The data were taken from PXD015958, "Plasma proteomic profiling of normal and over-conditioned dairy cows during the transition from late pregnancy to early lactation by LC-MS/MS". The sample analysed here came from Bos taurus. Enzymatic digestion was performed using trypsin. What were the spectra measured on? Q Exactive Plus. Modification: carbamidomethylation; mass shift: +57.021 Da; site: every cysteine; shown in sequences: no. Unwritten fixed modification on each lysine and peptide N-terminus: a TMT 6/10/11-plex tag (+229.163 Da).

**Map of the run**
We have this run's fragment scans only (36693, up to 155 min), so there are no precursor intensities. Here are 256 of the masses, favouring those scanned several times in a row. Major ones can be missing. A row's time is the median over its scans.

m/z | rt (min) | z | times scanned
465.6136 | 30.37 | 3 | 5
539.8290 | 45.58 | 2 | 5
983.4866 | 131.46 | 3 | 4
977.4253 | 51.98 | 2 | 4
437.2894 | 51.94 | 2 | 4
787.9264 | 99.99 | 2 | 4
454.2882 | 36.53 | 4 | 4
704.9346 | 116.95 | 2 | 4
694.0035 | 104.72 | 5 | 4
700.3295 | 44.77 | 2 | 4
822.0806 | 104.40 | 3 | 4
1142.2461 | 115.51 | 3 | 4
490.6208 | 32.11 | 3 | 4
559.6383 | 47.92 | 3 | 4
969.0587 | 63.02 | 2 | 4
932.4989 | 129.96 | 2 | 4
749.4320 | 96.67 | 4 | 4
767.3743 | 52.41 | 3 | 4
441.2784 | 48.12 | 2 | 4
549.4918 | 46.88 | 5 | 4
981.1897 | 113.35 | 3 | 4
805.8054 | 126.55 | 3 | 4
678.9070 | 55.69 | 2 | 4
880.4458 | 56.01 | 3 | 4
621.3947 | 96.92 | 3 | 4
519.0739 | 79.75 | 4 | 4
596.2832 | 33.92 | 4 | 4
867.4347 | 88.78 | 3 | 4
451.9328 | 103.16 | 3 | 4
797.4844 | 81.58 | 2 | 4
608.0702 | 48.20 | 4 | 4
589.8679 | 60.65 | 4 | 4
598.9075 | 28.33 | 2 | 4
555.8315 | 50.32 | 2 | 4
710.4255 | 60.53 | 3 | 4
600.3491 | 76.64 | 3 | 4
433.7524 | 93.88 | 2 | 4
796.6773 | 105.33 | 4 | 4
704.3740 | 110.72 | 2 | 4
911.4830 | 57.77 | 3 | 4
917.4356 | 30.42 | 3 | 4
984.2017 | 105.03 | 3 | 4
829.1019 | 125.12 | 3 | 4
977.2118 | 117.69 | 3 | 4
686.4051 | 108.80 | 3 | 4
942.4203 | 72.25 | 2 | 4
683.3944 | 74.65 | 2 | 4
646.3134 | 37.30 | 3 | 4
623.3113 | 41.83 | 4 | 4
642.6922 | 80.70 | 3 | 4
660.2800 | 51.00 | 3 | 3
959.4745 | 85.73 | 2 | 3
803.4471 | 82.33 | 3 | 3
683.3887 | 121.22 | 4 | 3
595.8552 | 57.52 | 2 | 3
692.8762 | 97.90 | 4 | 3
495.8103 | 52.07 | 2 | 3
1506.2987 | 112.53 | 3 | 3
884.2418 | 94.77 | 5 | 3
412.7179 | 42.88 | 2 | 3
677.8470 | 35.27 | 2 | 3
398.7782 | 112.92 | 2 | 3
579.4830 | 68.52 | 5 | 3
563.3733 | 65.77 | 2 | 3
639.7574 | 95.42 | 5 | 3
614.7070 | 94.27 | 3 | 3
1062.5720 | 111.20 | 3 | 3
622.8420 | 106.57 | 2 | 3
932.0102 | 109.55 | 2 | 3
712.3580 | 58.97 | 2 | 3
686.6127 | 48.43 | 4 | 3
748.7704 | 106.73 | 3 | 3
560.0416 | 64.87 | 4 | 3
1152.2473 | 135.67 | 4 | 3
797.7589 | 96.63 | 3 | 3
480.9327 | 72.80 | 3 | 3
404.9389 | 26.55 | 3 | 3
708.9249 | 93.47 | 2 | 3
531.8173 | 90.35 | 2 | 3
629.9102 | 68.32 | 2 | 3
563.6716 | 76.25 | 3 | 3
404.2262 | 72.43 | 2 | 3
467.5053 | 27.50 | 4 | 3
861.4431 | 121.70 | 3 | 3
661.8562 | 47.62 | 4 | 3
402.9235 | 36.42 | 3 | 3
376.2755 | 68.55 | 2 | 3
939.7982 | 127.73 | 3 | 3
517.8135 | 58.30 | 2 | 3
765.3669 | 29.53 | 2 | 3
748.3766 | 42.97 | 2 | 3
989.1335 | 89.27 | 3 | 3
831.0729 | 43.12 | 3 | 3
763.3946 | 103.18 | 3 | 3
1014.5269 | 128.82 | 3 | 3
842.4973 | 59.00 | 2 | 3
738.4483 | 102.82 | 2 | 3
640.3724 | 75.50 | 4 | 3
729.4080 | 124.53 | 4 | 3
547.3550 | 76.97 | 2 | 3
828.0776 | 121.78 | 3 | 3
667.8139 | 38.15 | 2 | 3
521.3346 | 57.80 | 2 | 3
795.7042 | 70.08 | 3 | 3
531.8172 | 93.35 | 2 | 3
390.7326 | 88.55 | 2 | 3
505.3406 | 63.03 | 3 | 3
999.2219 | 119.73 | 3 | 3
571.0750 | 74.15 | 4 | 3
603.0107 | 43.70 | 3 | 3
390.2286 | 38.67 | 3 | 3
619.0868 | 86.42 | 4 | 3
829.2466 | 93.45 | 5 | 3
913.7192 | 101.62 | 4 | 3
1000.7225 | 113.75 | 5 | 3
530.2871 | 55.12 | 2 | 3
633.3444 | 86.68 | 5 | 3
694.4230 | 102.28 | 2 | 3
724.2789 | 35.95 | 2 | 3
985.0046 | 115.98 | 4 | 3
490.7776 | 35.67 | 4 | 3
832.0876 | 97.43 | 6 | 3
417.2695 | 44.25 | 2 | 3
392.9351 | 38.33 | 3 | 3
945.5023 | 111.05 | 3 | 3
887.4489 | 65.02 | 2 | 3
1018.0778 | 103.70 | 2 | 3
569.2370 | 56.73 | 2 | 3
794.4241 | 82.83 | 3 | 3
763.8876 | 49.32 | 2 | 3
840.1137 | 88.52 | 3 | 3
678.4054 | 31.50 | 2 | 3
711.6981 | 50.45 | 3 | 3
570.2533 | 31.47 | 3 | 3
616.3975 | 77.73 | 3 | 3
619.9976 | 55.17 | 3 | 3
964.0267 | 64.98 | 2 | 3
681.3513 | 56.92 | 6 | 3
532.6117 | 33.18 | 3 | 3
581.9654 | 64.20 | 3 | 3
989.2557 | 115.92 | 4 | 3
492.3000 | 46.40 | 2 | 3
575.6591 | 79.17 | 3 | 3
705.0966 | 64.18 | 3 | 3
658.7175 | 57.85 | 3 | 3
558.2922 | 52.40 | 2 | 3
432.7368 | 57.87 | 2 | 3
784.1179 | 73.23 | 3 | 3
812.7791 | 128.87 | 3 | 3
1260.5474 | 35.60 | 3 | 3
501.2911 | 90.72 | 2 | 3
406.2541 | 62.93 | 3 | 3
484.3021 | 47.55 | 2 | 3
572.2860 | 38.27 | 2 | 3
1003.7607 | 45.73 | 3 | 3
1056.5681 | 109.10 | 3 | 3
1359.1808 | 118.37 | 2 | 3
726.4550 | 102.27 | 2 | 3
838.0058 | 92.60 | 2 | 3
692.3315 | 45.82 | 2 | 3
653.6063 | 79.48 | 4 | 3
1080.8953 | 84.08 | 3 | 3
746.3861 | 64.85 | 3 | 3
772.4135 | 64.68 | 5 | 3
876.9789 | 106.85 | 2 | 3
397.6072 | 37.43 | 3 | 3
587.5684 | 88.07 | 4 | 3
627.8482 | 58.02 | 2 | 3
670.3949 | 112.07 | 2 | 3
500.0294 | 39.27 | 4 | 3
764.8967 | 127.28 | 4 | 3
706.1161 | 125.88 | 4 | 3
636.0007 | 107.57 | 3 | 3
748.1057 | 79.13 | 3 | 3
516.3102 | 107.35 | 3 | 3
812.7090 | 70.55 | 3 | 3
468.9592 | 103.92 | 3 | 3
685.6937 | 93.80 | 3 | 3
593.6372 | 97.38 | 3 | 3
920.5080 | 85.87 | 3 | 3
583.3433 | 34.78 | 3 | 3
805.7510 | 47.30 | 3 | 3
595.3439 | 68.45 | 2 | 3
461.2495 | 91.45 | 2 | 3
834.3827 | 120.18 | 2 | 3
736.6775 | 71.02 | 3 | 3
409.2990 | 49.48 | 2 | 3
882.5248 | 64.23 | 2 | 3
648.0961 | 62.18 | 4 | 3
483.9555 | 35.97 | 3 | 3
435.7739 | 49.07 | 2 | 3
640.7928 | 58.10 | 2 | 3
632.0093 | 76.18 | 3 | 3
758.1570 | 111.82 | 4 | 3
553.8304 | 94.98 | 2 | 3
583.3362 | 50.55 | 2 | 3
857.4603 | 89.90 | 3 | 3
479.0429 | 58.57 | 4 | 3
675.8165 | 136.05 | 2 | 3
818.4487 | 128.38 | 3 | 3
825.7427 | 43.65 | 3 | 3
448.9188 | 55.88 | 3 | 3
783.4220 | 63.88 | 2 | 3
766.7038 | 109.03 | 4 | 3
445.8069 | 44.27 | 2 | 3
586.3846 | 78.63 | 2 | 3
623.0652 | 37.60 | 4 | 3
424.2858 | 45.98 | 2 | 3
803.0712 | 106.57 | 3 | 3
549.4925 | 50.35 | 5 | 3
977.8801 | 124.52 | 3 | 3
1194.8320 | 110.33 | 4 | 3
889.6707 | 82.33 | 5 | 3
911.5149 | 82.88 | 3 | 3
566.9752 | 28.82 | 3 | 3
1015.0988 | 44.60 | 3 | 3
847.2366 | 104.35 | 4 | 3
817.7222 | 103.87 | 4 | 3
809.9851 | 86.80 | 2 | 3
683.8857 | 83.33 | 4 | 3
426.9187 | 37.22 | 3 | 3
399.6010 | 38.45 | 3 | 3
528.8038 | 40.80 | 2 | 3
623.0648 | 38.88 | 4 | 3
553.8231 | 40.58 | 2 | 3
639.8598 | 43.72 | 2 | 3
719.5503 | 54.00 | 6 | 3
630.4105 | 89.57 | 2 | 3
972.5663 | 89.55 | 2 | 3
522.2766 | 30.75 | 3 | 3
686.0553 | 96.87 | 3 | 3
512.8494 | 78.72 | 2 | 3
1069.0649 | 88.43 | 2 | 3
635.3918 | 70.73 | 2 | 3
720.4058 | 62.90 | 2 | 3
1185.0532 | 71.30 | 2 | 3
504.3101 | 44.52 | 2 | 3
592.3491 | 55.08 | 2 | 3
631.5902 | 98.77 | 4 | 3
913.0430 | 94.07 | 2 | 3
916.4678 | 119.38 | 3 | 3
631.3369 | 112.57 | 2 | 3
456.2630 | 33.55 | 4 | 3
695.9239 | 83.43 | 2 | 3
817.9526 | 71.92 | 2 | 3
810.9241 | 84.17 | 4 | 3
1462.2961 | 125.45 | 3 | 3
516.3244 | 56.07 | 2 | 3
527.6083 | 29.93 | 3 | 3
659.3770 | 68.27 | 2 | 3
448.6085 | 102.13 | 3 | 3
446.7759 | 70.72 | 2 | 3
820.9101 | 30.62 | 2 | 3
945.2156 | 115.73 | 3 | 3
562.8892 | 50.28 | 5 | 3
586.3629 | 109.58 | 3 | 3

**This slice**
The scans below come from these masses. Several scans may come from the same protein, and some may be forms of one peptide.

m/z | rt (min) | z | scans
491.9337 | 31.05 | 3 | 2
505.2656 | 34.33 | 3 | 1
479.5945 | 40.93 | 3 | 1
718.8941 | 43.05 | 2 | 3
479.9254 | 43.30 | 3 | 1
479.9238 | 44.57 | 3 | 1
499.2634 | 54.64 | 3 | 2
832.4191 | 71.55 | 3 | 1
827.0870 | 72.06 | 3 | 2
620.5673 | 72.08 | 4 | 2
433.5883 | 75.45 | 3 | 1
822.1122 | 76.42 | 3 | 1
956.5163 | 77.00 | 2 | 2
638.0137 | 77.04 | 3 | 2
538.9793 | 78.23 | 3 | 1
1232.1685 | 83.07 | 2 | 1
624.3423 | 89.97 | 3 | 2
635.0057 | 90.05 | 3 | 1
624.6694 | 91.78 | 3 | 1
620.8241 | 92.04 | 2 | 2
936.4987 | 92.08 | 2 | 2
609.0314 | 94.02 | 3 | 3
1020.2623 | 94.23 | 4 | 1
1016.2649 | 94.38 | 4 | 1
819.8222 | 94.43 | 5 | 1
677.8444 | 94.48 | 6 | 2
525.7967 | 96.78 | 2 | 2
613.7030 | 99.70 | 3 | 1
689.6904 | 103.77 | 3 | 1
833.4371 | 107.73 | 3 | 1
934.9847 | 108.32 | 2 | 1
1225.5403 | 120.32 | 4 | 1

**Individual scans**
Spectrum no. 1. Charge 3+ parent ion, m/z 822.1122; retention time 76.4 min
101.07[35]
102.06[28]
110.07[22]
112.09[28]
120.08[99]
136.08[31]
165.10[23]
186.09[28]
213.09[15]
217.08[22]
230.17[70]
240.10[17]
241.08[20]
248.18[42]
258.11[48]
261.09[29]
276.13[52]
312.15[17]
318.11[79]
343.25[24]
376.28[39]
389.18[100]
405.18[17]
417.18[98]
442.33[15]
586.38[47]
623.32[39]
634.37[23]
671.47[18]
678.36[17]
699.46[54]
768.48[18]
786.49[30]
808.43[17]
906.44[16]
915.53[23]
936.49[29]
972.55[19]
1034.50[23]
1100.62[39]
Leading candidate: IVSGISEGQVETVQ[Deamidated]SSPITFR
ID confidence: more likely than not, 70%
Other contenders: something unlisted (less likely, 30%)
From: Ig mu chain C region (A0A3Q1M032), if the peptide is right
Ion assignments: b1 343.25; b2 442.33; b4 586.38; b5 699.46; b6 786.49; b7 915.53; b8 972.55; b9 1100.62; b6-H2O 768.48; immonium Q 101.07; immonium E 102.06; immonium R-NH3 112.09; immonium F 120.08; tag ion 230.17

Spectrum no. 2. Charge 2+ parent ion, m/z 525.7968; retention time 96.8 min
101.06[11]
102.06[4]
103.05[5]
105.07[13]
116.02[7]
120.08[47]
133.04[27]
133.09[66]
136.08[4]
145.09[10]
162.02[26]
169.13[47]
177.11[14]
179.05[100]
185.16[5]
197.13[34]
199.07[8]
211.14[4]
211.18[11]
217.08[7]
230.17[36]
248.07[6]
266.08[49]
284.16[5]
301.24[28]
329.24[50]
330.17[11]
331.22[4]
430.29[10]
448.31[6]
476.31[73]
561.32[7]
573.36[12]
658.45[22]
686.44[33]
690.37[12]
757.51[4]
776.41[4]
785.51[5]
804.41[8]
Leading candidate: VFPLVSC
ID confidence: almost certain, 99%
Other contenders: -
From: Ig mu chain C region (A0A3Q1M032)
Ion assignments: y1 179.05; y2 266.08; b1 329.24; b2 476.31; b3 573.36; b4 686.44; b5 785.51; y2-H2O 248.07; a1 301.24; a2 448.31; a4 658.45; a5 757.51; int(PL) 211.14; immonium F 120.08; immonium C(cam) 133.04; tag ion 230.17

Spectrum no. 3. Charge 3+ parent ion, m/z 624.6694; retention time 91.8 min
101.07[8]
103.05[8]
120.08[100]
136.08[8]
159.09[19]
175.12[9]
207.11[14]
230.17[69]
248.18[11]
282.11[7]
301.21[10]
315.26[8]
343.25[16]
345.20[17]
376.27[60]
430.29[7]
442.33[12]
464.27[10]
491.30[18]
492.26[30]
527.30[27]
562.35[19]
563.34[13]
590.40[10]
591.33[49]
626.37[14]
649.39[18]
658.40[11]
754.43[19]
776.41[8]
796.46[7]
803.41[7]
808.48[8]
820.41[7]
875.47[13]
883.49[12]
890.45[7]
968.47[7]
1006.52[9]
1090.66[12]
Leading candidate: DFVPN[Deamidated]SVSFSWK
ID confidence: highly likely, 95%
Other contenders: -
From: Ig mu chain C region (A0A3Q1M032)
Ion assignments: y1 376.27; y2 562.35; y3 649.39; y4 796.46; y5 883.49; b1 345.20; b2 492.26; b3 591.33; b5 803.41; b6 890.45; a2 464.27; a3 563.34; immonium F 120.08; immonium W 159.09; tag ion 230.17

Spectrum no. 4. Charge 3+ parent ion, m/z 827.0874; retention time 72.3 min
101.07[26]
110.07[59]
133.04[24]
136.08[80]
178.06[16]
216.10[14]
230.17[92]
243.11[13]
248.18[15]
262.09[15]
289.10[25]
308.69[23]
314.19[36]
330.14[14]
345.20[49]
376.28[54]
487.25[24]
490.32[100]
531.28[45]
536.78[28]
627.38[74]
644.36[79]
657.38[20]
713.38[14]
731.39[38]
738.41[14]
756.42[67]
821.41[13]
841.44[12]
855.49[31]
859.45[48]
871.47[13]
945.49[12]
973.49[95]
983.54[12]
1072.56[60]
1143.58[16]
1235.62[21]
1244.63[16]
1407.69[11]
Leading candidate: DWLSQNVYTCQVEHNK
ID confidence: almost certain, 99%
Other contenders: -
From: Ig mu chain C region (A0A3Q1M032)
Ion assignments: y1 376.28; y2 490.32; y3 627.38; y3^2 314.19; y4 756.42; y5 855.49; y6 983.54; y7 1143.58; y8 1244.63; y9 1407.69; b1 345.20; b2 531.28; b3 644.36; b4 731.39; b5 859.45; b6 973.49; b7 1072.56; b8 1235.62; y4-H2O 738.41; b4-H2O 713.38; b5-H2O 841.44; a6 945.49; precursor-NH3^3 821.41; int(SQ) 216.10; int(QN) 243.11; int(TC) 262.09; int(CQ) 289.10; int(SQN) 330.14; immonium Q 101.07; immonium H 110.07; immonium C(cam) 133.04; immonium Y 136.08; tag ion 230.17

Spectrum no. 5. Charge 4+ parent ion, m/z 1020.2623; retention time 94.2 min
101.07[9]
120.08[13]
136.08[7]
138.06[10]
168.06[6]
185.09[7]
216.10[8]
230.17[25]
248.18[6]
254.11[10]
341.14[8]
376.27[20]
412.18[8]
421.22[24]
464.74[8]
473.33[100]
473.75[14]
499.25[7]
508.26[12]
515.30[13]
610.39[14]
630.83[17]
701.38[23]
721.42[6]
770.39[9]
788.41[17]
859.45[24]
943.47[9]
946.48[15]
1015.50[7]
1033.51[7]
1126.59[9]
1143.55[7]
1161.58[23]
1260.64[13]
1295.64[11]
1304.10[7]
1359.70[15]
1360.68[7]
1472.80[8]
Leading candidate: DGLWSASSQVVLP[Oxidation]SSSAFQGPDDYLVCEVQHPK
ID confidence: less likely, 30%
Other contenders: something unlisted (more likely than not, 70%)
From: Ig mu chain C region (A0A3Q1M032), if the peptide is right
Ion assignments: y1 376.27; y2 473.33; y3 610.39; y7 1126.59; y14^2 943.47; b3 515.30; b4 701.38; b5 788.41; b6 859.45; b7 946.48; b8 1033.51; b9 1161.58; b10 1260.64; b11 1359.70; b12 1472.80; y4-NH3 721.42; b5-H2O 770.39; b8-H2O 1015.50; b9-H2O 1143.55; int(SQ) 216.10; immonium Q 101.07; immonium F 120.08; immonium Y 136.08; tag ion 230.17

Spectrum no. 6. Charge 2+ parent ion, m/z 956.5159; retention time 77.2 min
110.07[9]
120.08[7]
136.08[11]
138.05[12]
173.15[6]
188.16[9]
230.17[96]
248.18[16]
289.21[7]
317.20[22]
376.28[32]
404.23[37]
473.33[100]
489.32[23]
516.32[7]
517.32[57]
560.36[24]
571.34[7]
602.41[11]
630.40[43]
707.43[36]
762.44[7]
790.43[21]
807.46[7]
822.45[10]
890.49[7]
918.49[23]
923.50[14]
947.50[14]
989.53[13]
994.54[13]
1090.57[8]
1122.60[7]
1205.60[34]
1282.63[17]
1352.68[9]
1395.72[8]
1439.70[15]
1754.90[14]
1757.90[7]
Leading candidate: SSLICQATDFSPK
ID confidence: almost certain, 99%
Other contenders: -
From: Ig mu chain C region (A0A3Q1M032)
Ion assignments: y1 376.28; y2 473.33; y3 560.36; y4 707.43; y5 822.45; y6 923.50; y7 994.54; y8 1122.60; y9 1282.63; y10 1395.72; b1 317.20; b2 404.23; b3 517.32; b4 630.40; b5 790.43; b6 918.49; b7 989.53; b8 1090.57; b9 1205.60; b10 1352.68; b11 1439.70; a1 289.21; a3 489.32; a4 602.41; a5 762.44; a6 890.49; precursor-H2O^2 947.50; immonium F 120.08; tag ion 230.17

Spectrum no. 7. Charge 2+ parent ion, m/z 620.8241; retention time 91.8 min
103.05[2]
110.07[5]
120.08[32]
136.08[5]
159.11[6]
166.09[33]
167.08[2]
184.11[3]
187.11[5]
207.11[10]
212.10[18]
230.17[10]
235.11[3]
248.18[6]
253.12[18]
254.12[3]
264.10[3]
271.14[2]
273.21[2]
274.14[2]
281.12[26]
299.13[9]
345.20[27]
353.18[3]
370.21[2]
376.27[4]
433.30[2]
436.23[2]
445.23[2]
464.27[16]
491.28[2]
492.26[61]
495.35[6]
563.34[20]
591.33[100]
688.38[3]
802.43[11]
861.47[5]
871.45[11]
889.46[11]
Relative to scan 3, this peptide measures about 631.35 Da lighter. Recurring here: that scan's b1, b2 and b3.
Leading candidate: DFVPNSVSF
ID confidence: almost certain, 99%
Other contenders: -
From: Ig mu chain C region (A0A3Q1M032)
Ion assignments: y1 166.09; y2 253.12; b1 345.20; b2 492.26; b3 591.33; b4 688.38; b5 802.43; b6 889.46; y2-H2O 235.11; b6-H2O 871.45; a2 464.27; a3 563.34; a6 861.47; int(SV-CO) 159.11; int(PN-CO) 184.11; int(SV) 187.11; int(PN) 212.10; int(SVS) 274.14; int(PNS-H2O) 281.12; int(PNS) 299.13; immonium F 120.08; tag ion 230.17

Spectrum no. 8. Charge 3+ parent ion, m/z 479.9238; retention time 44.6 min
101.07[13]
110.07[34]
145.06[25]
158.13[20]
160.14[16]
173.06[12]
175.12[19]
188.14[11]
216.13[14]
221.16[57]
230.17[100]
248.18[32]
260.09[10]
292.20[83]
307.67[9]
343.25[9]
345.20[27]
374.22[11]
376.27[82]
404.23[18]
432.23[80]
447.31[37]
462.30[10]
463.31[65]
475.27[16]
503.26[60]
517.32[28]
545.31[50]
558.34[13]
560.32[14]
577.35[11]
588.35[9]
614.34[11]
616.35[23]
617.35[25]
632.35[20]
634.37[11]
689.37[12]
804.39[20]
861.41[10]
Leading candidate: N[Deamidated]SLSGDGNSK
ID confidence: almost certain, 99%
Other contenders: -
From: Ig mu chain C region (A0A3Q1M032)
Ion assignments: y1 376.27; y2 463.31; y3 577.35; y4 634.37; b1 345.20; b2 432.23; b3 545.31; b4 632.35; b5 689.37; b6 804.39; b7 861.41; y3-NH3 560.32; y4-NH3 617.35; b4-H2O 614.34; a2 404.23; a3 517.32; int(SG) 145.06; int(GD) 173.06; int(SGD) 260.09; tag ion 230.17

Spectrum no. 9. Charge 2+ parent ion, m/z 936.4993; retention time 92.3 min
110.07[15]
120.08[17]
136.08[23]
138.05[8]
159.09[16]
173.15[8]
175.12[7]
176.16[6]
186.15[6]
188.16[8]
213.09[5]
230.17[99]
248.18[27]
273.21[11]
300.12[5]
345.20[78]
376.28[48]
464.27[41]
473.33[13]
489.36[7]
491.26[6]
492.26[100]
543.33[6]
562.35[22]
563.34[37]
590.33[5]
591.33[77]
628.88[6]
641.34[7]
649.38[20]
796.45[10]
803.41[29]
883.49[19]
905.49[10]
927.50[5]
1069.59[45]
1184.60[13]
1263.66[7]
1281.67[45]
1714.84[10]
The same neutral mass as scan 3, in a different charge state. Recurring here: scan 3's b2, b3, b5, y1, y2, y3, y4 and y5.
Leading candidate: DFVPN[Deamidated]SVSFSWK
ID confidence: almost certain, 99%
Other contenders: -
From: Ig mu chain C region (A0A3Q1M032)
Ion assignments: y1 376.28; y2 562.35; y3 649.38; y4 796.45; y5 883.49; y7 1069.59; y8 1184.60; y9 1281.67; y9^2 641.34; b1 345.20; b2 492.26; b3 591.33; b5 803.41; y9-H2O 1263.66; a2 464.27; a3 563.34; precursor-H2O^2 927.50; int(PN[Deamidated]) 213.09; int(PN[Deamidated]S) 300.12; immonium F 120.08; immonium W 159.09; tag ion 230.17

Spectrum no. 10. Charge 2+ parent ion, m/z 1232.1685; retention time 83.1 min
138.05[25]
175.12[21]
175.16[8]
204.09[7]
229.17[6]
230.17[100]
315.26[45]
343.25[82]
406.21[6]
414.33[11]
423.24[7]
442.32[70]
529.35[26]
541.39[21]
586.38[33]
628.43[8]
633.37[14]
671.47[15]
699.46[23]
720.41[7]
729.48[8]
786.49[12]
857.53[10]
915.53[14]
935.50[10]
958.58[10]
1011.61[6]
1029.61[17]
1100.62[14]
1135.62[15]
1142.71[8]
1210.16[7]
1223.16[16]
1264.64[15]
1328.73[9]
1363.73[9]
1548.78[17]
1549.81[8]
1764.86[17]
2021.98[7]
Leading candidate: IVSGISEGQVETVQSSPITFR
ID confidence: almost certain, 99%
Other contenders: -
From: Ig mu chain C region (A0A3Q1M032)
Ion assignments: y1 175.12; y3 423.24; y5 633.37; y6 720.41; y8 935.50; y10 1135.62; y11 1264.64; y12 1363.73; y14 1548.78; y16 1764.86; y19 2021.98; b1 343.25; b2 442.32; b3 529.35; b4 586.38; b5 699.46; b6 786.49; b7 915.53; b9 1100.62; b11 1328.73; y3-NH3 406.21; a1 315.26; a2 414.33; a5 671.47; precursor-H2O^2 1223.16; tag ion 230.17

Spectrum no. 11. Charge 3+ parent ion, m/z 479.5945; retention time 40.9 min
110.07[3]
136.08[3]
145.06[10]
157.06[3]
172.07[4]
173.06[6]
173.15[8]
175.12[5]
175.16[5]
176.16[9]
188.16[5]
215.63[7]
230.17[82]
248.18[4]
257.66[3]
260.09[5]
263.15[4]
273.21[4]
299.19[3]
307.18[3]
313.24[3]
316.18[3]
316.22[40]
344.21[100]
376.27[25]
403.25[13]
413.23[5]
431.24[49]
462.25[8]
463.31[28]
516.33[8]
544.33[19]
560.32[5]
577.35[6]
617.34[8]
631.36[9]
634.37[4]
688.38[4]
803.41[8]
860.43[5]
Relative to scan 8, this peptide measures about 0.99 Da lighter. Recurring here: that scan's y1, y2, y3 and y4. Moved by the same mass: that scan's b1 to 344.21, b2 to 431.24, b3 to 544.33, b4 to 631.36, b5 to 688.38.
Leading candidate: NSLSGDGNSK
ID confidence: almost certain, 99%
Other contenders: -
From: Ig mu chain C region (A0A3Q1M032)
Ion assignments: y1 376.27; y2 463.31; y3 577.35; y4 634.37; b1 344.21; b2 431.24; b3 544.33; b4 631.36; b5 688.38; b6 803.41; b7 860.43; y3-NH3 560.32; y4-NH3 617.34; b2-H2O 413.23; a1 316.22; a2 403.25; a3 516.33; int(SG) 145.06; int(GN) 172.07; int(GD) 173.06; int(SGD) 260.09; tag ion 230.17

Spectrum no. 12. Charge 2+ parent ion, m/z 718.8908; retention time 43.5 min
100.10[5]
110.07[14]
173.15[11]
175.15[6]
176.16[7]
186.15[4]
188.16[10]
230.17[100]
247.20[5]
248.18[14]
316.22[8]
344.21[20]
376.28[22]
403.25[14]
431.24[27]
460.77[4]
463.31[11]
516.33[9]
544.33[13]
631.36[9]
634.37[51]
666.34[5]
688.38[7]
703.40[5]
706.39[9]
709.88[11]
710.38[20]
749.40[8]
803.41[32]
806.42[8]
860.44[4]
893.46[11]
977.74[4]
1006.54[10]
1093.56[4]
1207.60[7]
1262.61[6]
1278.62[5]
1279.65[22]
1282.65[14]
Same neutral mass as scan 11, in a different charge state, but 3 min later. Recurring here: scan 11's b3, b4, b5, b6, b7, y1, y2 and y4.
Leading candidate: NSLSGDGNSK
ID confidence: almost certain, 99%
Other contenders: -
From: Ig mu chain C region (A0A3Q1M032)
Ion assignments: y1 376.28; y2 463.31; y4 634.37; y5 749.40; y6 806.42; y7 893.46; y8 1006.54; y9 1093.56; b1 344.21; b2 431.24; b3 544.33; b4 631.36; b5 688.38; b6 803.41; b7 860.44; a1 316.22; a2 403.25; a3 516.33; precursor-H2O^2 709.88; precursor-NH3^2 710.38; tag ion 230.17

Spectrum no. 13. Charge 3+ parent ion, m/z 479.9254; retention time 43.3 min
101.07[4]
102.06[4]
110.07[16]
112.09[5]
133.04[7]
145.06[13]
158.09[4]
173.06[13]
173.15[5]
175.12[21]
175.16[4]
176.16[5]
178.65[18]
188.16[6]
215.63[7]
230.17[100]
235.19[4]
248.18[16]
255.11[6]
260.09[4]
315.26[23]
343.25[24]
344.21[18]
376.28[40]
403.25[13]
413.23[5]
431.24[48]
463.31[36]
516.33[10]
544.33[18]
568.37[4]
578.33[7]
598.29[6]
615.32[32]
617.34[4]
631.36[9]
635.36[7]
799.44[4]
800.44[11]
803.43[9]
Against scan 12, this peptide measures about 0.99 Da heavier. The peaks in common include scan 12's b1, b2, b3, b4, y1 and y2. Moved by the same mass: that scan's y4 to 635.36.
Leading candidate: NSLSGDGN[Deamidated]SK
ID confidence: almost certain, 99%
Other contenders: -
From: Ig mu chain C region (A0A3Q1M032)
Ion assignments: y1 376.28; y2 463.31; y3 578.33; y4 635.36; b1 344.21; b2 431.24; b3 544.33; b4 631.36; y4-H2O 617.34; b2-H2O 413.23; a2 403.25; a3 516.33; int(SGD) 260.09; tag ion 230.17

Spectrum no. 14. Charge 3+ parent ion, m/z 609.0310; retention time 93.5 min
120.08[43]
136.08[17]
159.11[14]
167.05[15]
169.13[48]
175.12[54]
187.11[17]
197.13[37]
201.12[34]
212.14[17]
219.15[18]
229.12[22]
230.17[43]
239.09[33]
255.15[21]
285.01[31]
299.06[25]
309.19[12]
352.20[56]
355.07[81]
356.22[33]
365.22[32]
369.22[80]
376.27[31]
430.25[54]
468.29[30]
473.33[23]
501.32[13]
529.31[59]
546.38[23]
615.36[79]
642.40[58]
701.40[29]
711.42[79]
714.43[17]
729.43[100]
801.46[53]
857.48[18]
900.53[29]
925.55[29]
Leading candidate: AEVLSPVVSVFVPPR
ID confidence: almost certain, 99%
Other contenders: -
From: Ig mu chain C region (A0A3Q1M032)
Ion assignments: y1 175.12; y3 369.22; y4 468.29; y5 615.36; y6 714.43; y7 801.46; y8 900.53; b2 430.25; b3 529.31; b4 642.40; b5 729.43; b7 925.55; y2-NH3 255.15; y3-NH3 352.20; b5-H2O 711.42; a3 501.32; int(VS-CO) 159.11; int(PV-CO) 169.13; int(VS) 187.11; int(PV) 197.13; int(LS) 201.12; int(EV) 229.12; immonium F 120.08; tag ion 230.17

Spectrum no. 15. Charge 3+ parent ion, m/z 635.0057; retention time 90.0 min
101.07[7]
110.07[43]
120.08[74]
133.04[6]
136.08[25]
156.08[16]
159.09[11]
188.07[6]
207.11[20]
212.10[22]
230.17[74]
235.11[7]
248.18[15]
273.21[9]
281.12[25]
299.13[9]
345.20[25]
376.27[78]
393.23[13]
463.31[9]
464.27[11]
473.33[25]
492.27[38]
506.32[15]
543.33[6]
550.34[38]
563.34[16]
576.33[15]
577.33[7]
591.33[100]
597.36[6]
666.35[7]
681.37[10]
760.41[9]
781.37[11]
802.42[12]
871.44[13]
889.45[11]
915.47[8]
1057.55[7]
Against scan 3, this peptide measures about 31.01 Da heavier. The peaks in common include scan 3's b1, b2, b3 and y1.
Leading candidate: DFVPNSVSFSW[Dioxidation]K
ID confidence: highly likely, 90%
Other contenders: -
From: Ig mu chain C region (A0A3Q1M032)
Ion assignments: y1 376.27; y3 681.37; y5 915.47; b1 345.20; b2 492.27; b3 591.33; b5 802.42; b6 889.45; y2-H2O 576.33; b6-H2O 871.44; b8-H2O 1057.55; a2 464.27; a3 563.34; int(SF-CO) 207.11; int(PN) 212.10; int(SF) 235.11; int(PNS-H2O) 281.12; int(PNS) 299.13; immonium F 120.08; immonium W 159.09; tag ion 230.17

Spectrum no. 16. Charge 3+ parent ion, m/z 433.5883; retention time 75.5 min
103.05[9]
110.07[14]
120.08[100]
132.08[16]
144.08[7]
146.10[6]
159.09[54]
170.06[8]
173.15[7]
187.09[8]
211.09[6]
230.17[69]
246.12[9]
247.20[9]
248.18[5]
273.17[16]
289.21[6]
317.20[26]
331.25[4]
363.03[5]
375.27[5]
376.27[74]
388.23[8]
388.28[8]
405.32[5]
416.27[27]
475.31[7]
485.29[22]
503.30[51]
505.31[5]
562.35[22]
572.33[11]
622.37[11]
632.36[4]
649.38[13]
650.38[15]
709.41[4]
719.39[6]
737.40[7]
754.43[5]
Against scan 9, this peptide measures about 573.24 Da lighter. Shared peaks include that scan's y1, y2 and y3.
Leading candidate: SVSFSWK
ID confidence: almost certain, 99%
Other contenders: -
From: Ig mu chain C region (A0A3Q1M032)
Ion assignments: y1 376.27; y2 562.35; y3 649.38; b1 317.20; b2 416.27; b3 503.30; b4 650.38; b5 737.40; y2-NH3^2 273.17; b3-H2O 485.29; b4-H2O 632.36; b5-H2O 719.39; a1 289.21; a3 475.31; a4 622.37; a5 709.41; immonium F 120.08; immonium W 159.09; tag ion 230.17

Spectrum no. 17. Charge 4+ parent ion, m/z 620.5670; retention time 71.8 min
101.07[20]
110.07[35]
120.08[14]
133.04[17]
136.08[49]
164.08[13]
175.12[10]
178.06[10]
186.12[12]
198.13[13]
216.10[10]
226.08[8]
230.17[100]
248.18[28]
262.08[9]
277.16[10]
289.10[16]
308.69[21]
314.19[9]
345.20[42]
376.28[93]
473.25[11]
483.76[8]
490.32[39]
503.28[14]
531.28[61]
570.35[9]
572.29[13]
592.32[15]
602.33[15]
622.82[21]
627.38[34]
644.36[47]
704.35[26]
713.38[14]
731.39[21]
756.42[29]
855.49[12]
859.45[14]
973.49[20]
Same neutral mass as scan 4, in a different charge state. Shared peaks include that scan's b5, b6, y1, y2, y3, y3^2, y4 and y5.
Leading candidate: DWLSQNVYTCQVEHNK
ID confidence: almost certain, 99%
Other contenders: -
From: Ig mu chain C region (A0A3Q1M032)
Ion assignments: y1 376.28; y2 490.32; y3 627.38; y3^2 314.19; y4 756.42; y5 855.49; y7^2 572.29; y8^2 622.82; y9^2 704.35; b1 345.20; b2 531.28; b3 644.36; b4 731.39; b5 859.45; b6 973.49; y6-NH3^2 483.76; b4-H2O 713.38; a2 503.28; int(SQ) 216.10; int(TC) 262.08; int(CQ) 289.10; immonium Q 101.07; immonium H 110.07; immonium C(cam) 133.04; immonium Y 136.08; tag ion 230.17

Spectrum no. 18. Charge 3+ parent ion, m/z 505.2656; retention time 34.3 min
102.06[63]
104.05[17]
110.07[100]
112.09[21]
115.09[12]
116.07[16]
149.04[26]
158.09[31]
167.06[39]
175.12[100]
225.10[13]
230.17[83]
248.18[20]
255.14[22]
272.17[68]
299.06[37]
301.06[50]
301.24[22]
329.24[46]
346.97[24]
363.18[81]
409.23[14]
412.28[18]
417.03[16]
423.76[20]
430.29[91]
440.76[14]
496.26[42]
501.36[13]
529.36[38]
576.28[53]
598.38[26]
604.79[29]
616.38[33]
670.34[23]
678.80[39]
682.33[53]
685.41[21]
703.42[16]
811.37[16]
Leading candidate: VTVSSEGESHPR
ID confidence: almost certain, 99%
Other contenders: -
From: Ig mu chain C region (A0A3Q1M032)
Ion assignments: y1 175.12; y2 272.17; y3 409.23; y4 496.26; y6 682.33; y7 811.37; b1 329.24; b2 430.29; b3 529.36; b4 616.38; b5 703.42; b11^2 670.34; y1-NH3 158.09; y2-NH3 255.14; b2-H2O 412.28; b4-H2O 598.38; b5-H2O 685.41; a1 301.24; a3 501.36; int(SH) 225.10; immonium E 102.06; immonium H 110.07; immonium R-NH3 112.09; tag ion 230.17

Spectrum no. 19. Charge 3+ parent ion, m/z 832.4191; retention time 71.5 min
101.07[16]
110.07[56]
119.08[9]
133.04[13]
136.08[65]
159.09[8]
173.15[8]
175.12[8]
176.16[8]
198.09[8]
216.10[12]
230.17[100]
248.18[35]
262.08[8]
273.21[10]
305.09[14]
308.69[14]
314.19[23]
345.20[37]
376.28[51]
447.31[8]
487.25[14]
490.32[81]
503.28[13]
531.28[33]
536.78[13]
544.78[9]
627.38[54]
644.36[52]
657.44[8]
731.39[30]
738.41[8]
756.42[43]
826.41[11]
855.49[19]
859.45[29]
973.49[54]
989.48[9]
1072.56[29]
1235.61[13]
Leading candidate: none found

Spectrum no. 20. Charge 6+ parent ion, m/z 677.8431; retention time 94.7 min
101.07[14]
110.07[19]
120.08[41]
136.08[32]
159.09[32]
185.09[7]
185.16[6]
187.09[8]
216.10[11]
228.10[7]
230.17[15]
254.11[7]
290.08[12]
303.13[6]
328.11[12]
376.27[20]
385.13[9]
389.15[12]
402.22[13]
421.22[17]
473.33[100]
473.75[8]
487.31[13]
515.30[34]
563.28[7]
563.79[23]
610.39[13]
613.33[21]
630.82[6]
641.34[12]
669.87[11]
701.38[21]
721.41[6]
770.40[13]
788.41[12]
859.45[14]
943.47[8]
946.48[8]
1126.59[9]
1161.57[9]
Leading candidate: DGLWSASSQVVLPSSSAFQGPDDYLVCEVQHPK
ID confidence: highly likely, 90%
Other contenders: -
From: Ig mu chain C region (A0A3Q1M032)
Ion assignments: y1 376.27; y2 473.33; y3 610.39; y7 1126.59; y7^2 563.79; y8^2 613.33; y9^2 669.87; y14^2 943.47; b2 402.22; b3 515.30; b4 701.38; b5 788.41; b6 859.45; b7 946.48; b9 1161.57; y4-NH3 721.41; b5-H2O 770.40; a3 487.31; int(PS) 185.09; int(SQ) 216.10; int(CE) 290.08; int(SSQ) 303.13; int(PDD) 328.11; int(GPDD) 385.13; int(VCE) 389.15; immonium Q 101.07; immonium H 110.07; immonium F 120.08; immonium Y 136.08; immonium W 159.09; tag ion 230.17

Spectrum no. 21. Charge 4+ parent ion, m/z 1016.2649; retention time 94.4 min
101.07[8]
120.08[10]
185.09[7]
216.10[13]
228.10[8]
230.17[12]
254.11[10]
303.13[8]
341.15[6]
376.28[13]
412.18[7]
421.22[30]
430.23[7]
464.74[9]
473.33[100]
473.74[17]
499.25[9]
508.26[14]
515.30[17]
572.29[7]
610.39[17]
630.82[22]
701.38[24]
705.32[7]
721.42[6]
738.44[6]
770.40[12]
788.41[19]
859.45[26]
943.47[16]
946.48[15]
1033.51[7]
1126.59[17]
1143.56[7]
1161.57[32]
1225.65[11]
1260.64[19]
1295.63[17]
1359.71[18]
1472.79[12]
Same neutral mass as scan 20, in a different charge state and at about the same time. Recurring here: that scan's b6, b7, b9, y1, y2, y3, y7 and y14^2.
Leading candidate: DGLWSASSQVVLPSSSAFQGPDDYLVCEVQHPK
ID confidence: almost certain, 99%
Other contenders: -
From: Ig mu chain C region (A0A3Q1M032)
Ion assignments: y1 376.28; y2 473.33; y3 610.39; y4 738.44; y7 1126.59; y8 1225.65; y14^2 943.47; y21^2 1295.63; b3 515.30; b4 701.38; b5 788.41; b6 859.45; b7 946.48; b8 1033.51; b9 1161.57; b10 1260.64; b11 1359.71; b12 1472.79; y4-NH3 721.42; b5-H2O 770.40; b9-H2O 1143.56; int(PS) 185.09; int(SQ) 216.10; int(SSQ) 303.13; immonium Q 101.07; immonium F 120.08; tag ion 230.17

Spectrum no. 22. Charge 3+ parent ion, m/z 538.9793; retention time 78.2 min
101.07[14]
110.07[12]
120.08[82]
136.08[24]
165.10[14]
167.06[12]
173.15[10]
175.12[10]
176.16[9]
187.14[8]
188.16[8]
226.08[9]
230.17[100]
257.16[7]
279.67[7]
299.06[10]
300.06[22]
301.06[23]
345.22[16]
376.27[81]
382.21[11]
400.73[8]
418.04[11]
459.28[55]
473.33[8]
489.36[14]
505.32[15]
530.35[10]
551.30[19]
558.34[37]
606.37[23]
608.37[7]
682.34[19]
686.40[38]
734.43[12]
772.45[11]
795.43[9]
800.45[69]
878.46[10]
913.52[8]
Leading candidate: AYSMLTITEK
ID confidence: almost certain, 99%
Other contenders: -
From: a variant or close relative of Ig mu chain C region (A0A3Q1M032)
Ion assignments: y1 376.27; y2 505.32; y3 606.37; b3 551.30; b4 682.34; b5 795.43; b6-H2O 878.46; immonium Y 136.08; tag ion 230.17

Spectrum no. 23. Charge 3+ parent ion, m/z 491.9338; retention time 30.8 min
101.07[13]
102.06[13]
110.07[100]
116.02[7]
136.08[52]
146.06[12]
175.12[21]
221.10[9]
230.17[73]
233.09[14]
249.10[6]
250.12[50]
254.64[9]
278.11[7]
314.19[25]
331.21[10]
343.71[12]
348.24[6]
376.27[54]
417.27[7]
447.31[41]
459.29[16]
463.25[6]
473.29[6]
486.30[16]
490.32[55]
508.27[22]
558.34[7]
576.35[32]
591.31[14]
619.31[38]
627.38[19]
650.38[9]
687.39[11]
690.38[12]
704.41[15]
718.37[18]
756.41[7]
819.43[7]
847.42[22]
Against scan 17, the neutral mass is about 1005.46 Da lighter. The peaks in common include that scan's y1, y2, y3, y3^2 and y4.
Leading candidate: TCQVEHNK
ID confidence: almost certain, 99%
Other contenders: -
From: Ig mu chain C region (A0A3Q1M032)
Ion assignments: y1 376.27; y2 490.32; y3 627.38; y3^2 314.19; y4 756.41; b1 331.21; b3 619.31; b4 718.37; b5 847.42; y2-NH3 473.29; a2 463.25; a3 591.31; a4 690.38; a5 819.43; immonium Q 101.07; immonium E 102.06; immonium H 110.07; tag ion 230.17

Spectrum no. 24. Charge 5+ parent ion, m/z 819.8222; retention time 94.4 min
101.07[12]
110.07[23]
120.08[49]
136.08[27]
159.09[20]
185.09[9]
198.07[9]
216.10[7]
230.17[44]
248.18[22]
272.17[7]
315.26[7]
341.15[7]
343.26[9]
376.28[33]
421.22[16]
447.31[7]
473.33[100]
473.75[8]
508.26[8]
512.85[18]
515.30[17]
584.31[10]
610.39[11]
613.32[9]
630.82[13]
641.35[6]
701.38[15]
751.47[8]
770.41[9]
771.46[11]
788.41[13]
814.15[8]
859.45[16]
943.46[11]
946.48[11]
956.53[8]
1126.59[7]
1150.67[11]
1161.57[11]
Leading candidate: DGLWSASSQVVLPSSSTFQGPDDYLVCEVQHPK as its M+3 isotope
ID confidence: highly likely, 90%
Other contenders: -
From: a variant or close relative of Ig mu chain C region (A0A3Q1M032)
Ion assignments: y1 376.28; y2 473.33; y3 610.39; y7 1126.59; y8^2 613.32; y14^2 943.46; b3 515.30; b4 701.38; b5 788.41; b6 859.45; b7 946.48; b9 1161.57; b5-H2O 770.41; int(PS) 185.09; int(SQ) 216.10; immonium Q 101.07; immonium H 110.07; immonium F 120.08; immonium Y 136.08; immonium W 159.09; tag ion 230.17

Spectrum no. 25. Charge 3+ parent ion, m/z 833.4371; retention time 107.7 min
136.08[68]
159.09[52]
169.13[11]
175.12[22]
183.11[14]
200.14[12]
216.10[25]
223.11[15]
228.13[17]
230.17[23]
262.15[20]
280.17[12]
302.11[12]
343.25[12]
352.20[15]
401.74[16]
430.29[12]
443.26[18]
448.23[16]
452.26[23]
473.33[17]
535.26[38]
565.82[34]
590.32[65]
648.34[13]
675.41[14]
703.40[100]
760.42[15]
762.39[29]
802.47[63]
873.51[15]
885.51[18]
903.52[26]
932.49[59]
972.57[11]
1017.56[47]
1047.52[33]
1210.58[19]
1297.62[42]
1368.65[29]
Leading candidate: LSCLVTNLASYDGLNISWSR
ID confidence: almost certain, 99%
Other contenders: -
From: Ig mu chain C region (A0A3Q1M032)
Ion assignments: y1 175.12; y2 262.15; y3 448.23; y4 535.26; y5 648.34; y6 762.39; y8 932.49; y9 1047.52; y10 1210.58; y11 1297.62; y12 1368.65; b1 343.25; b2 430.29; b3 590.32; b4 703.40; b5 802.47; b6 903.52; b7 1017.56; b6-H2O 885.51; a4 675.41; int(NL-CO) 200.14; int(TN) 216.10; int(NL) 228.13; immonium Y 136.08; immonium W 159.09; tag ion 230.17

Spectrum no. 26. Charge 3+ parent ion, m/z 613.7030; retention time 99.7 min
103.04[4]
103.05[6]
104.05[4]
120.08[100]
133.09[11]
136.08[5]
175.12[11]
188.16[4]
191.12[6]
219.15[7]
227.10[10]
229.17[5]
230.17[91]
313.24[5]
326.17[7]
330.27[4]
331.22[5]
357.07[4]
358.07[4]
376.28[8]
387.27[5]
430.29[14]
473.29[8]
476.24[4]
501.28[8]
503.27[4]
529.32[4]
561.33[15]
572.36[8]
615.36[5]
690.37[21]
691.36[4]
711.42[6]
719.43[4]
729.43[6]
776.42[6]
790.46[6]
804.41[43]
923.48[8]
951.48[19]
Leading candidate: AEVLSPIVSVFVPPR
ID confidence: highly likely, 90%
Other contenders: -
From: a variant or close relative of Ig mu chain C region (A0A3Q1M032)
Ion assignments: y1 175.12; y5 615.36; b3 529.32; b5 729.43; b5-H2O 711.42; immonium F 120.08; tag ion 230.17

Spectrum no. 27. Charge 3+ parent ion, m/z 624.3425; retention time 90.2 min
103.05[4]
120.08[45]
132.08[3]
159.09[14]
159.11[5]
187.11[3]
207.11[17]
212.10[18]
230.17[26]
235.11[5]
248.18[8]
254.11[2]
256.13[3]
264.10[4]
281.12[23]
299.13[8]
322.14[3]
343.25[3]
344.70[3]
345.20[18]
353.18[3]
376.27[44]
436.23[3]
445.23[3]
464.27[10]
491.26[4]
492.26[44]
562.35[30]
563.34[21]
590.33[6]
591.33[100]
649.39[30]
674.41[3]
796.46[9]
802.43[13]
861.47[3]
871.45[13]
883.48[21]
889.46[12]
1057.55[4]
Compared with scan 9, this peptide measures about 0.98 Da lighter. Recurring here: scan 9's b1, b2, b3, y1, y2, y3, y4 and y5. Shifted by that mass: that scan's b5 to 802.43.
Leading candidate: DFVPNSVSFSWK
ID confidence: almost certain, 99%
Other contenders: -
From: Ig mu chain C region (A0A3Q1M032)
Ion assignments: y1 376.27; y2 562.35; y3 649.39; y4 796.46; y5 883.48; b1 345.20; b2 492.26; b3 591.33; b5 802.43; b6 889.46; b6-H2O 871.45; b8-H2O 1057.55; a2 464.27; a3 563.34; a6 861.47; int(SV-CO) 159.11; int(SV) 187.11; int(SF-CO) 207.11; int(PN) 212.10; int(SF) 235.11; int(PNS-H2O) 281.12; int(PNS) 299.13; int(SFS) 322.14; immonium F 120.08; immonium W 159.09; tag ion 230.17

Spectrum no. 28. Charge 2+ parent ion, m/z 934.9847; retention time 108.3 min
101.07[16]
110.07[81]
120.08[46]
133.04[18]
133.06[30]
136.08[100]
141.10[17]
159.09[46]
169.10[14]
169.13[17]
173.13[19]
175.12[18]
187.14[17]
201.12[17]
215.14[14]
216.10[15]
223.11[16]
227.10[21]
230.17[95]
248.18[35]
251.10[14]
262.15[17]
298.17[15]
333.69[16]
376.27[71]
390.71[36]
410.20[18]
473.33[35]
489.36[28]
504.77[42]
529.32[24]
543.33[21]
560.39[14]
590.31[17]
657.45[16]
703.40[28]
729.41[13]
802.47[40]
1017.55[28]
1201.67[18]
Relative to scan 25, this peptide measures about 629.33 Da lighter. Shared peaks include that scan's b3, b4, b5 and b7.
Leading candidate: LSCLVTNLASYDGLN
ID confidence: more likely than not, 80%
Other contenders: something unlisted (less likely, 20%)
From: Ig mu chain C region (A0A3Q1M032), if the peptide is right
Ion assignments: y1 133.06; b3 590.31; b4 703.40; b5 802.47; b7 1017.55; b9 1201.67; immonium C(cam) 133.04; immonium Y 136.08; tag ion 230.17

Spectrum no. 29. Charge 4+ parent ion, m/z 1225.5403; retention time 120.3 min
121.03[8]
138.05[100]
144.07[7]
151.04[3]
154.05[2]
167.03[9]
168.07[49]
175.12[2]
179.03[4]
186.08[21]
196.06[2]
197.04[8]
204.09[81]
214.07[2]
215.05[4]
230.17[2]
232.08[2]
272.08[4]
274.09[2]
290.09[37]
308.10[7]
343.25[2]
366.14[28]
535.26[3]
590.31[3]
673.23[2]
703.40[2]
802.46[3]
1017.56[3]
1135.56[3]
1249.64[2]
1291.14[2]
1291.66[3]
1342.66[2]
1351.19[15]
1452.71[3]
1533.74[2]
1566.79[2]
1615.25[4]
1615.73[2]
Leading candidate: LSCLVTNLASYDGLN[Glycan:HexNAc4Hex6NeuGc2]ISWSR as its M+2 isotope
ID confidence: highly likely, 90%
Other contenders: -
From: Ig mu chain C region (A0A3Q1M032)
Ion assignments: y1 175.12; y4 535.26; b1 343.25; b3 590.31; b4 703.40; b5 802.46; b7 1017.56; b12 1566.79; HexNAc fragment oxonium 138.05; HexNAc fragment oxonium 144.07; HexNAc-2H2O oxonium 168.07; HexNAc-H2O oxonium 186.08; HexNAc oxonium 204.09; NeuGc-H2O oxonium 290.09; NeuGc oxonium 308.10; HexHexNAc oxonium 366.14; Y0^2 1249.64; Y1^2 1351.19; Y2^2 1452.71; Y3^2 1533.74; tag ion 230.17

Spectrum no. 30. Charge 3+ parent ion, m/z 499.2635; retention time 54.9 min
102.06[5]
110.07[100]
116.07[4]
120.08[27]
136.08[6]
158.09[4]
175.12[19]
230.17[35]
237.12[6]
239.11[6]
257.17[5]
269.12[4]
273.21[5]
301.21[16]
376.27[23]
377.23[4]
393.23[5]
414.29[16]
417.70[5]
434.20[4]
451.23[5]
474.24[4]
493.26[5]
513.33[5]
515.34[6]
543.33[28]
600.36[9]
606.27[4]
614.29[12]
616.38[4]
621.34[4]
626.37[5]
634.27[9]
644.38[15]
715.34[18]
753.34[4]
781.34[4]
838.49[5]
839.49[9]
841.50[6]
Leading candidate: ALETHTYFER
ID confidence: almost certain, 99%
Other contenders: -
From: Ig mu chain C region (A0A3Q1M032)
Ion assignments: y1 175.12; y3 451.23; y4 614.29; y5 715.34; b1 301.21; b2 414.29; b3 543.33; b4 644.38; y1-NH3 158.09; y3-NH3 434.20; y6-H2O^2 417.70; b4-H2O 626.37; a1 273.21; a3 515.34; a4 616.38; precursor-H2O^3 493.26; int(TH) 239.11; immonium E 102.06; immonium H 110.07; immonium F 120.08; immonium Y 136.08; tag ion 230.17

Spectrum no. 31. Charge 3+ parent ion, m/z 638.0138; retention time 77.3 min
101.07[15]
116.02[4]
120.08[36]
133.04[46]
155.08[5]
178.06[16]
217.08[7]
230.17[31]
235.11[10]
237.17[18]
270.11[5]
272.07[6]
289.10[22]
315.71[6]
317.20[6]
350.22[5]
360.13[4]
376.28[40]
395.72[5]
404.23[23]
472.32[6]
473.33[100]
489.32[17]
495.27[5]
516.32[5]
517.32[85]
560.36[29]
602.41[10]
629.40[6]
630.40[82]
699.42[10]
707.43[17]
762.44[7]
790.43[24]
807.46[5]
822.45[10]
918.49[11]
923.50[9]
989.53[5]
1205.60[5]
The same neutral mass as scan 6, in a different charge state and at about the same time. Recurring here: scan 6's b7, b9, y1, y2, y3, y4, y5 and y6.
Leading candidate: SSLICQATDFSPK
ID confidence: almost certain, 99%
Other contenders: -
From: Ig mu chain C region (A0A3Q1M032)
Ion assignments: y1 376.28; y2 473.33; y2^2 237.17; y3 560.36; y4 707.43; y5 822.45; y6 923.50; b1 317.20; b2 404.23; b3 517.32; b4 630.40; b5 790.43; b6 918.49; b7 989.53; b9 1205.60; a3 489.32; a4 602.41; a5 762.44; int(TD) 217.08; int(FS) 235.11; int(CQ) 289.10; int(CQA) 360.13; immonium Q 101.07; immonium F 120.08; immonium C(cam) 133.04; tag ion 230.17

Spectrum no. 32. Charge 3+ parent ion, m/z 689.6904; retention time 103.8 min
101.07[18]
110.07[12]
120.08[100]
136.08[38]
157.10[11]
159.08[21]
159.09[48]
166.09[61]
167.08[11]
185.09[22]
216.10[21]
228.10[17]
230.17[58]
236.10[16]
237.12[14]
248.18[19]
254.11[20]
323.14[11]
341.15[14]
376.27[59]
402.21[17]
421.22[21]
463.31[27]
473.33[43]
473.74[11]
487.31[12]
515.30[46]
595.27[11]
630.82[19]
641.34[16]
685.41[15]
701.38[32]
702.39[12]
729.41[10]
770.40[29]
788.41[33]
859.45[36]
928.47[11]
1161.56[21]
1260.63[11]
Compared with scan 20, the neutral mass is about 1994.97 Da lighter. Shared peaks include that scan's b2, b3, b4, b5, b6 and b9.
Leading candidate: DGLWSASSQVVLPSSSAF
ID confidence: almost certain, 99%
Other contenders: -
From: Ig mu chain C region (A0A3Q1M032)
Ion assignments: y1 166.09; y2 237.12; y6 595.27; b2 402.21; b3 515.30; b4 701.38; b5 788.41; b6 859.45; b9 1161.56; b10 1260.63; b5-H2O 770.40; b7-H2O 928.47; a3 487.31; int(PS-CO) 157.10; int(SA) 159.08; int(PS-H2O) 167.08; int(PS) 185.09; int(SQ) 216.10; immonium Q 101.07; immonium F 120.08; immonium W 159.09; tag ion 230.17

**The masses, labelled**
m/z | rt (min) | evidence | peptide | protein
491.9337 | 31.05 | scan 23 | TCQVEHNK | Ig mu chain C region (A0A3Q1M032)
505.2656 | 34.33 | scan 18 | VTVSSEGESHPR | Ig mu chain C region (A0A3Q1M032)
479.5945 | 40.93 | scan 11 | NSLSGDGNSK | Ig mu chain C region (A0A3Q1M032)
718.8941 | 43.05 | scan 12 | NSLSGDGNSK | Ig mu chain C region (A0A3Q1M032)
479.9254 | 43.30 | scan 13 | NSLSGDGN[Deamidated]SK | Ig mu chain C region (A0A3Q1M032)
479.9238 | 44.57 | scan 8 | N[Deamidated]SLSGDGNSK | Ig mu chain C region (A0A3Q1M032)
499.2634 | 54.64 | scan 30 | ALETHTYFER | Ig mu chain C region (A0A3Q1M032)
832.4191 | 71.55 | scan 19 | unassigned | -
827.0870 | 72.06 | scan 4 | DWLSQNVYTCQVEHNK | Ig mu chain C region (A0A3Q1M032)
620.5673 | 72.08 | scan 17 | DWLSQNVYTCQVEHNK | Ig mu chain C region (A0A3Q1M032)
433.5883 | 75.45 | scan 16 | SVSFSWK | Ig mu chain C region (A0A3Q1M032)
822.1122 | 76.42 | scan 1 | IVSGISEGQVETVQ[Deamidated]SSPITFR (uncertain) | Ig mu chain C region (A0A3Q1M032), if the peptide is right
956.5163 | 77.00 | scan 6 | SSLICQATDFSPK | Ig mu chain C region (A0A3Q1M032)
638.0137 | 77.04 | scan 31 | SSLICQATDFSPK | Ig mu chain C region (A0A3Q1M032)
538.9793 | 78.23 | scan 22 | AYSMLTITEK | a variant or close relative of Ig mu chain C region (A0A3Q1M032)
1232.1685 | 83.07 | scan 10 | IVSGISEGQVETVQSSPITFR | Ig mu chain C region (A0A3Q1M032)
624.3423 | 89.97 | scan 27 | DFVPNSVSFSWK | Ig mu chain C region (A0A3Q1M032)
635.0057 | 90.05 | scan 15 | DFVPNSVSFSW[Dioxidation]K | Ig mu chain C region (A0A3Q1M032)
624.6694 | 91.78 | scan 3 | DFVPN[Deamidated]SVSFSWK | Ig mu chain C region (A0A3Q1M032)
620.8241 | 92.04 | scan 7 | DFVPNSVSF | Ig mu chain C region (A0A3Q1M032)
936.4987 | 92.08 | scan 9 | DFVPN[Deamidated]SVSFSWK | Ig mu chain C region (A0A3Q1M032)
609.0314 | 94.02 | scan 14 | AEVLSPVVSVFVPPR | Ig mu chain C region (A0A3Q1M032)
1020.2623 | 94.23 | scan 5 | DGLWSASSQVVLP[Oxidation]SSSAFQGPDDYLVCEVQHPK (only a guess) | Ig mu chain C region (A0A3Q1M032), if the peptide is right
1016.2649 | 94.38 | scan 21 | DGLWSASSQVVLPSSSAFQGPDDYLVCEVQHPK | Ig mu chain C region (A0A3Q1M032)
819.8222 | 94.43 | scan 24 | DGLWSASSQVVLPSSSTFQGPDDYLVCEVQHPK as its M+3 isotope | a variant or close relative of Ig mu chain C region (A0A3Q1M032)
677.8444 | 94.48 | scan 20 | DGLWSASSQVVLPSSSAFQGPDDYLVCEVQHPK | Ig mu chain C region (A0A3Q1M032)
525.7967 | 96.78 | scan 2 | VFPLVSC | Ig mu chain C region (A0A3Q1M032)
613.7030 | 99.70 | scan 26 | AEVLSPIVSVFVPPR | a variant or close relative of Ig mu chain C region (A0A3Q1M032)
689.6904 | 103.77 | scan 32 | DGLWSASSQVVLPSSSAF | Ig mu chain C region (A0A3Q1M032)
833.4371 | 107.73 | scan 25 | LSCLVTNLASYDGLNISWSR | Ig mu chain C region (A0A3Q1M032)
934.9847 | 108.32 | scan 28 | LSCLVTNLASYDGLN (uncertain) | Ig mu chain C region (A0A3Q1M032), if the peptide is right
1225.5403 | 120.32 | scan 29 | LSCLVTNLASYDGLN[Glycan:HexNAc4Hex6NeuGc2]ISWSR as its M+2 isotope | Ig mu chain C region (A0A3Q1M032)

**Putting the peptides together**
- Scans 2, 3, 4, 6, 7, 8, 9, 10, 11, 12, 13, 14, 15, 16, 17, 18, 20, 21, 22, 23, 24, 25, 26, 27, 29, 30, 31 and 32: 18 peptides of Ig mu chain C region (A0A3Q1M032) or of its close relatives. Scans 1, 5 and 28 may belong here too.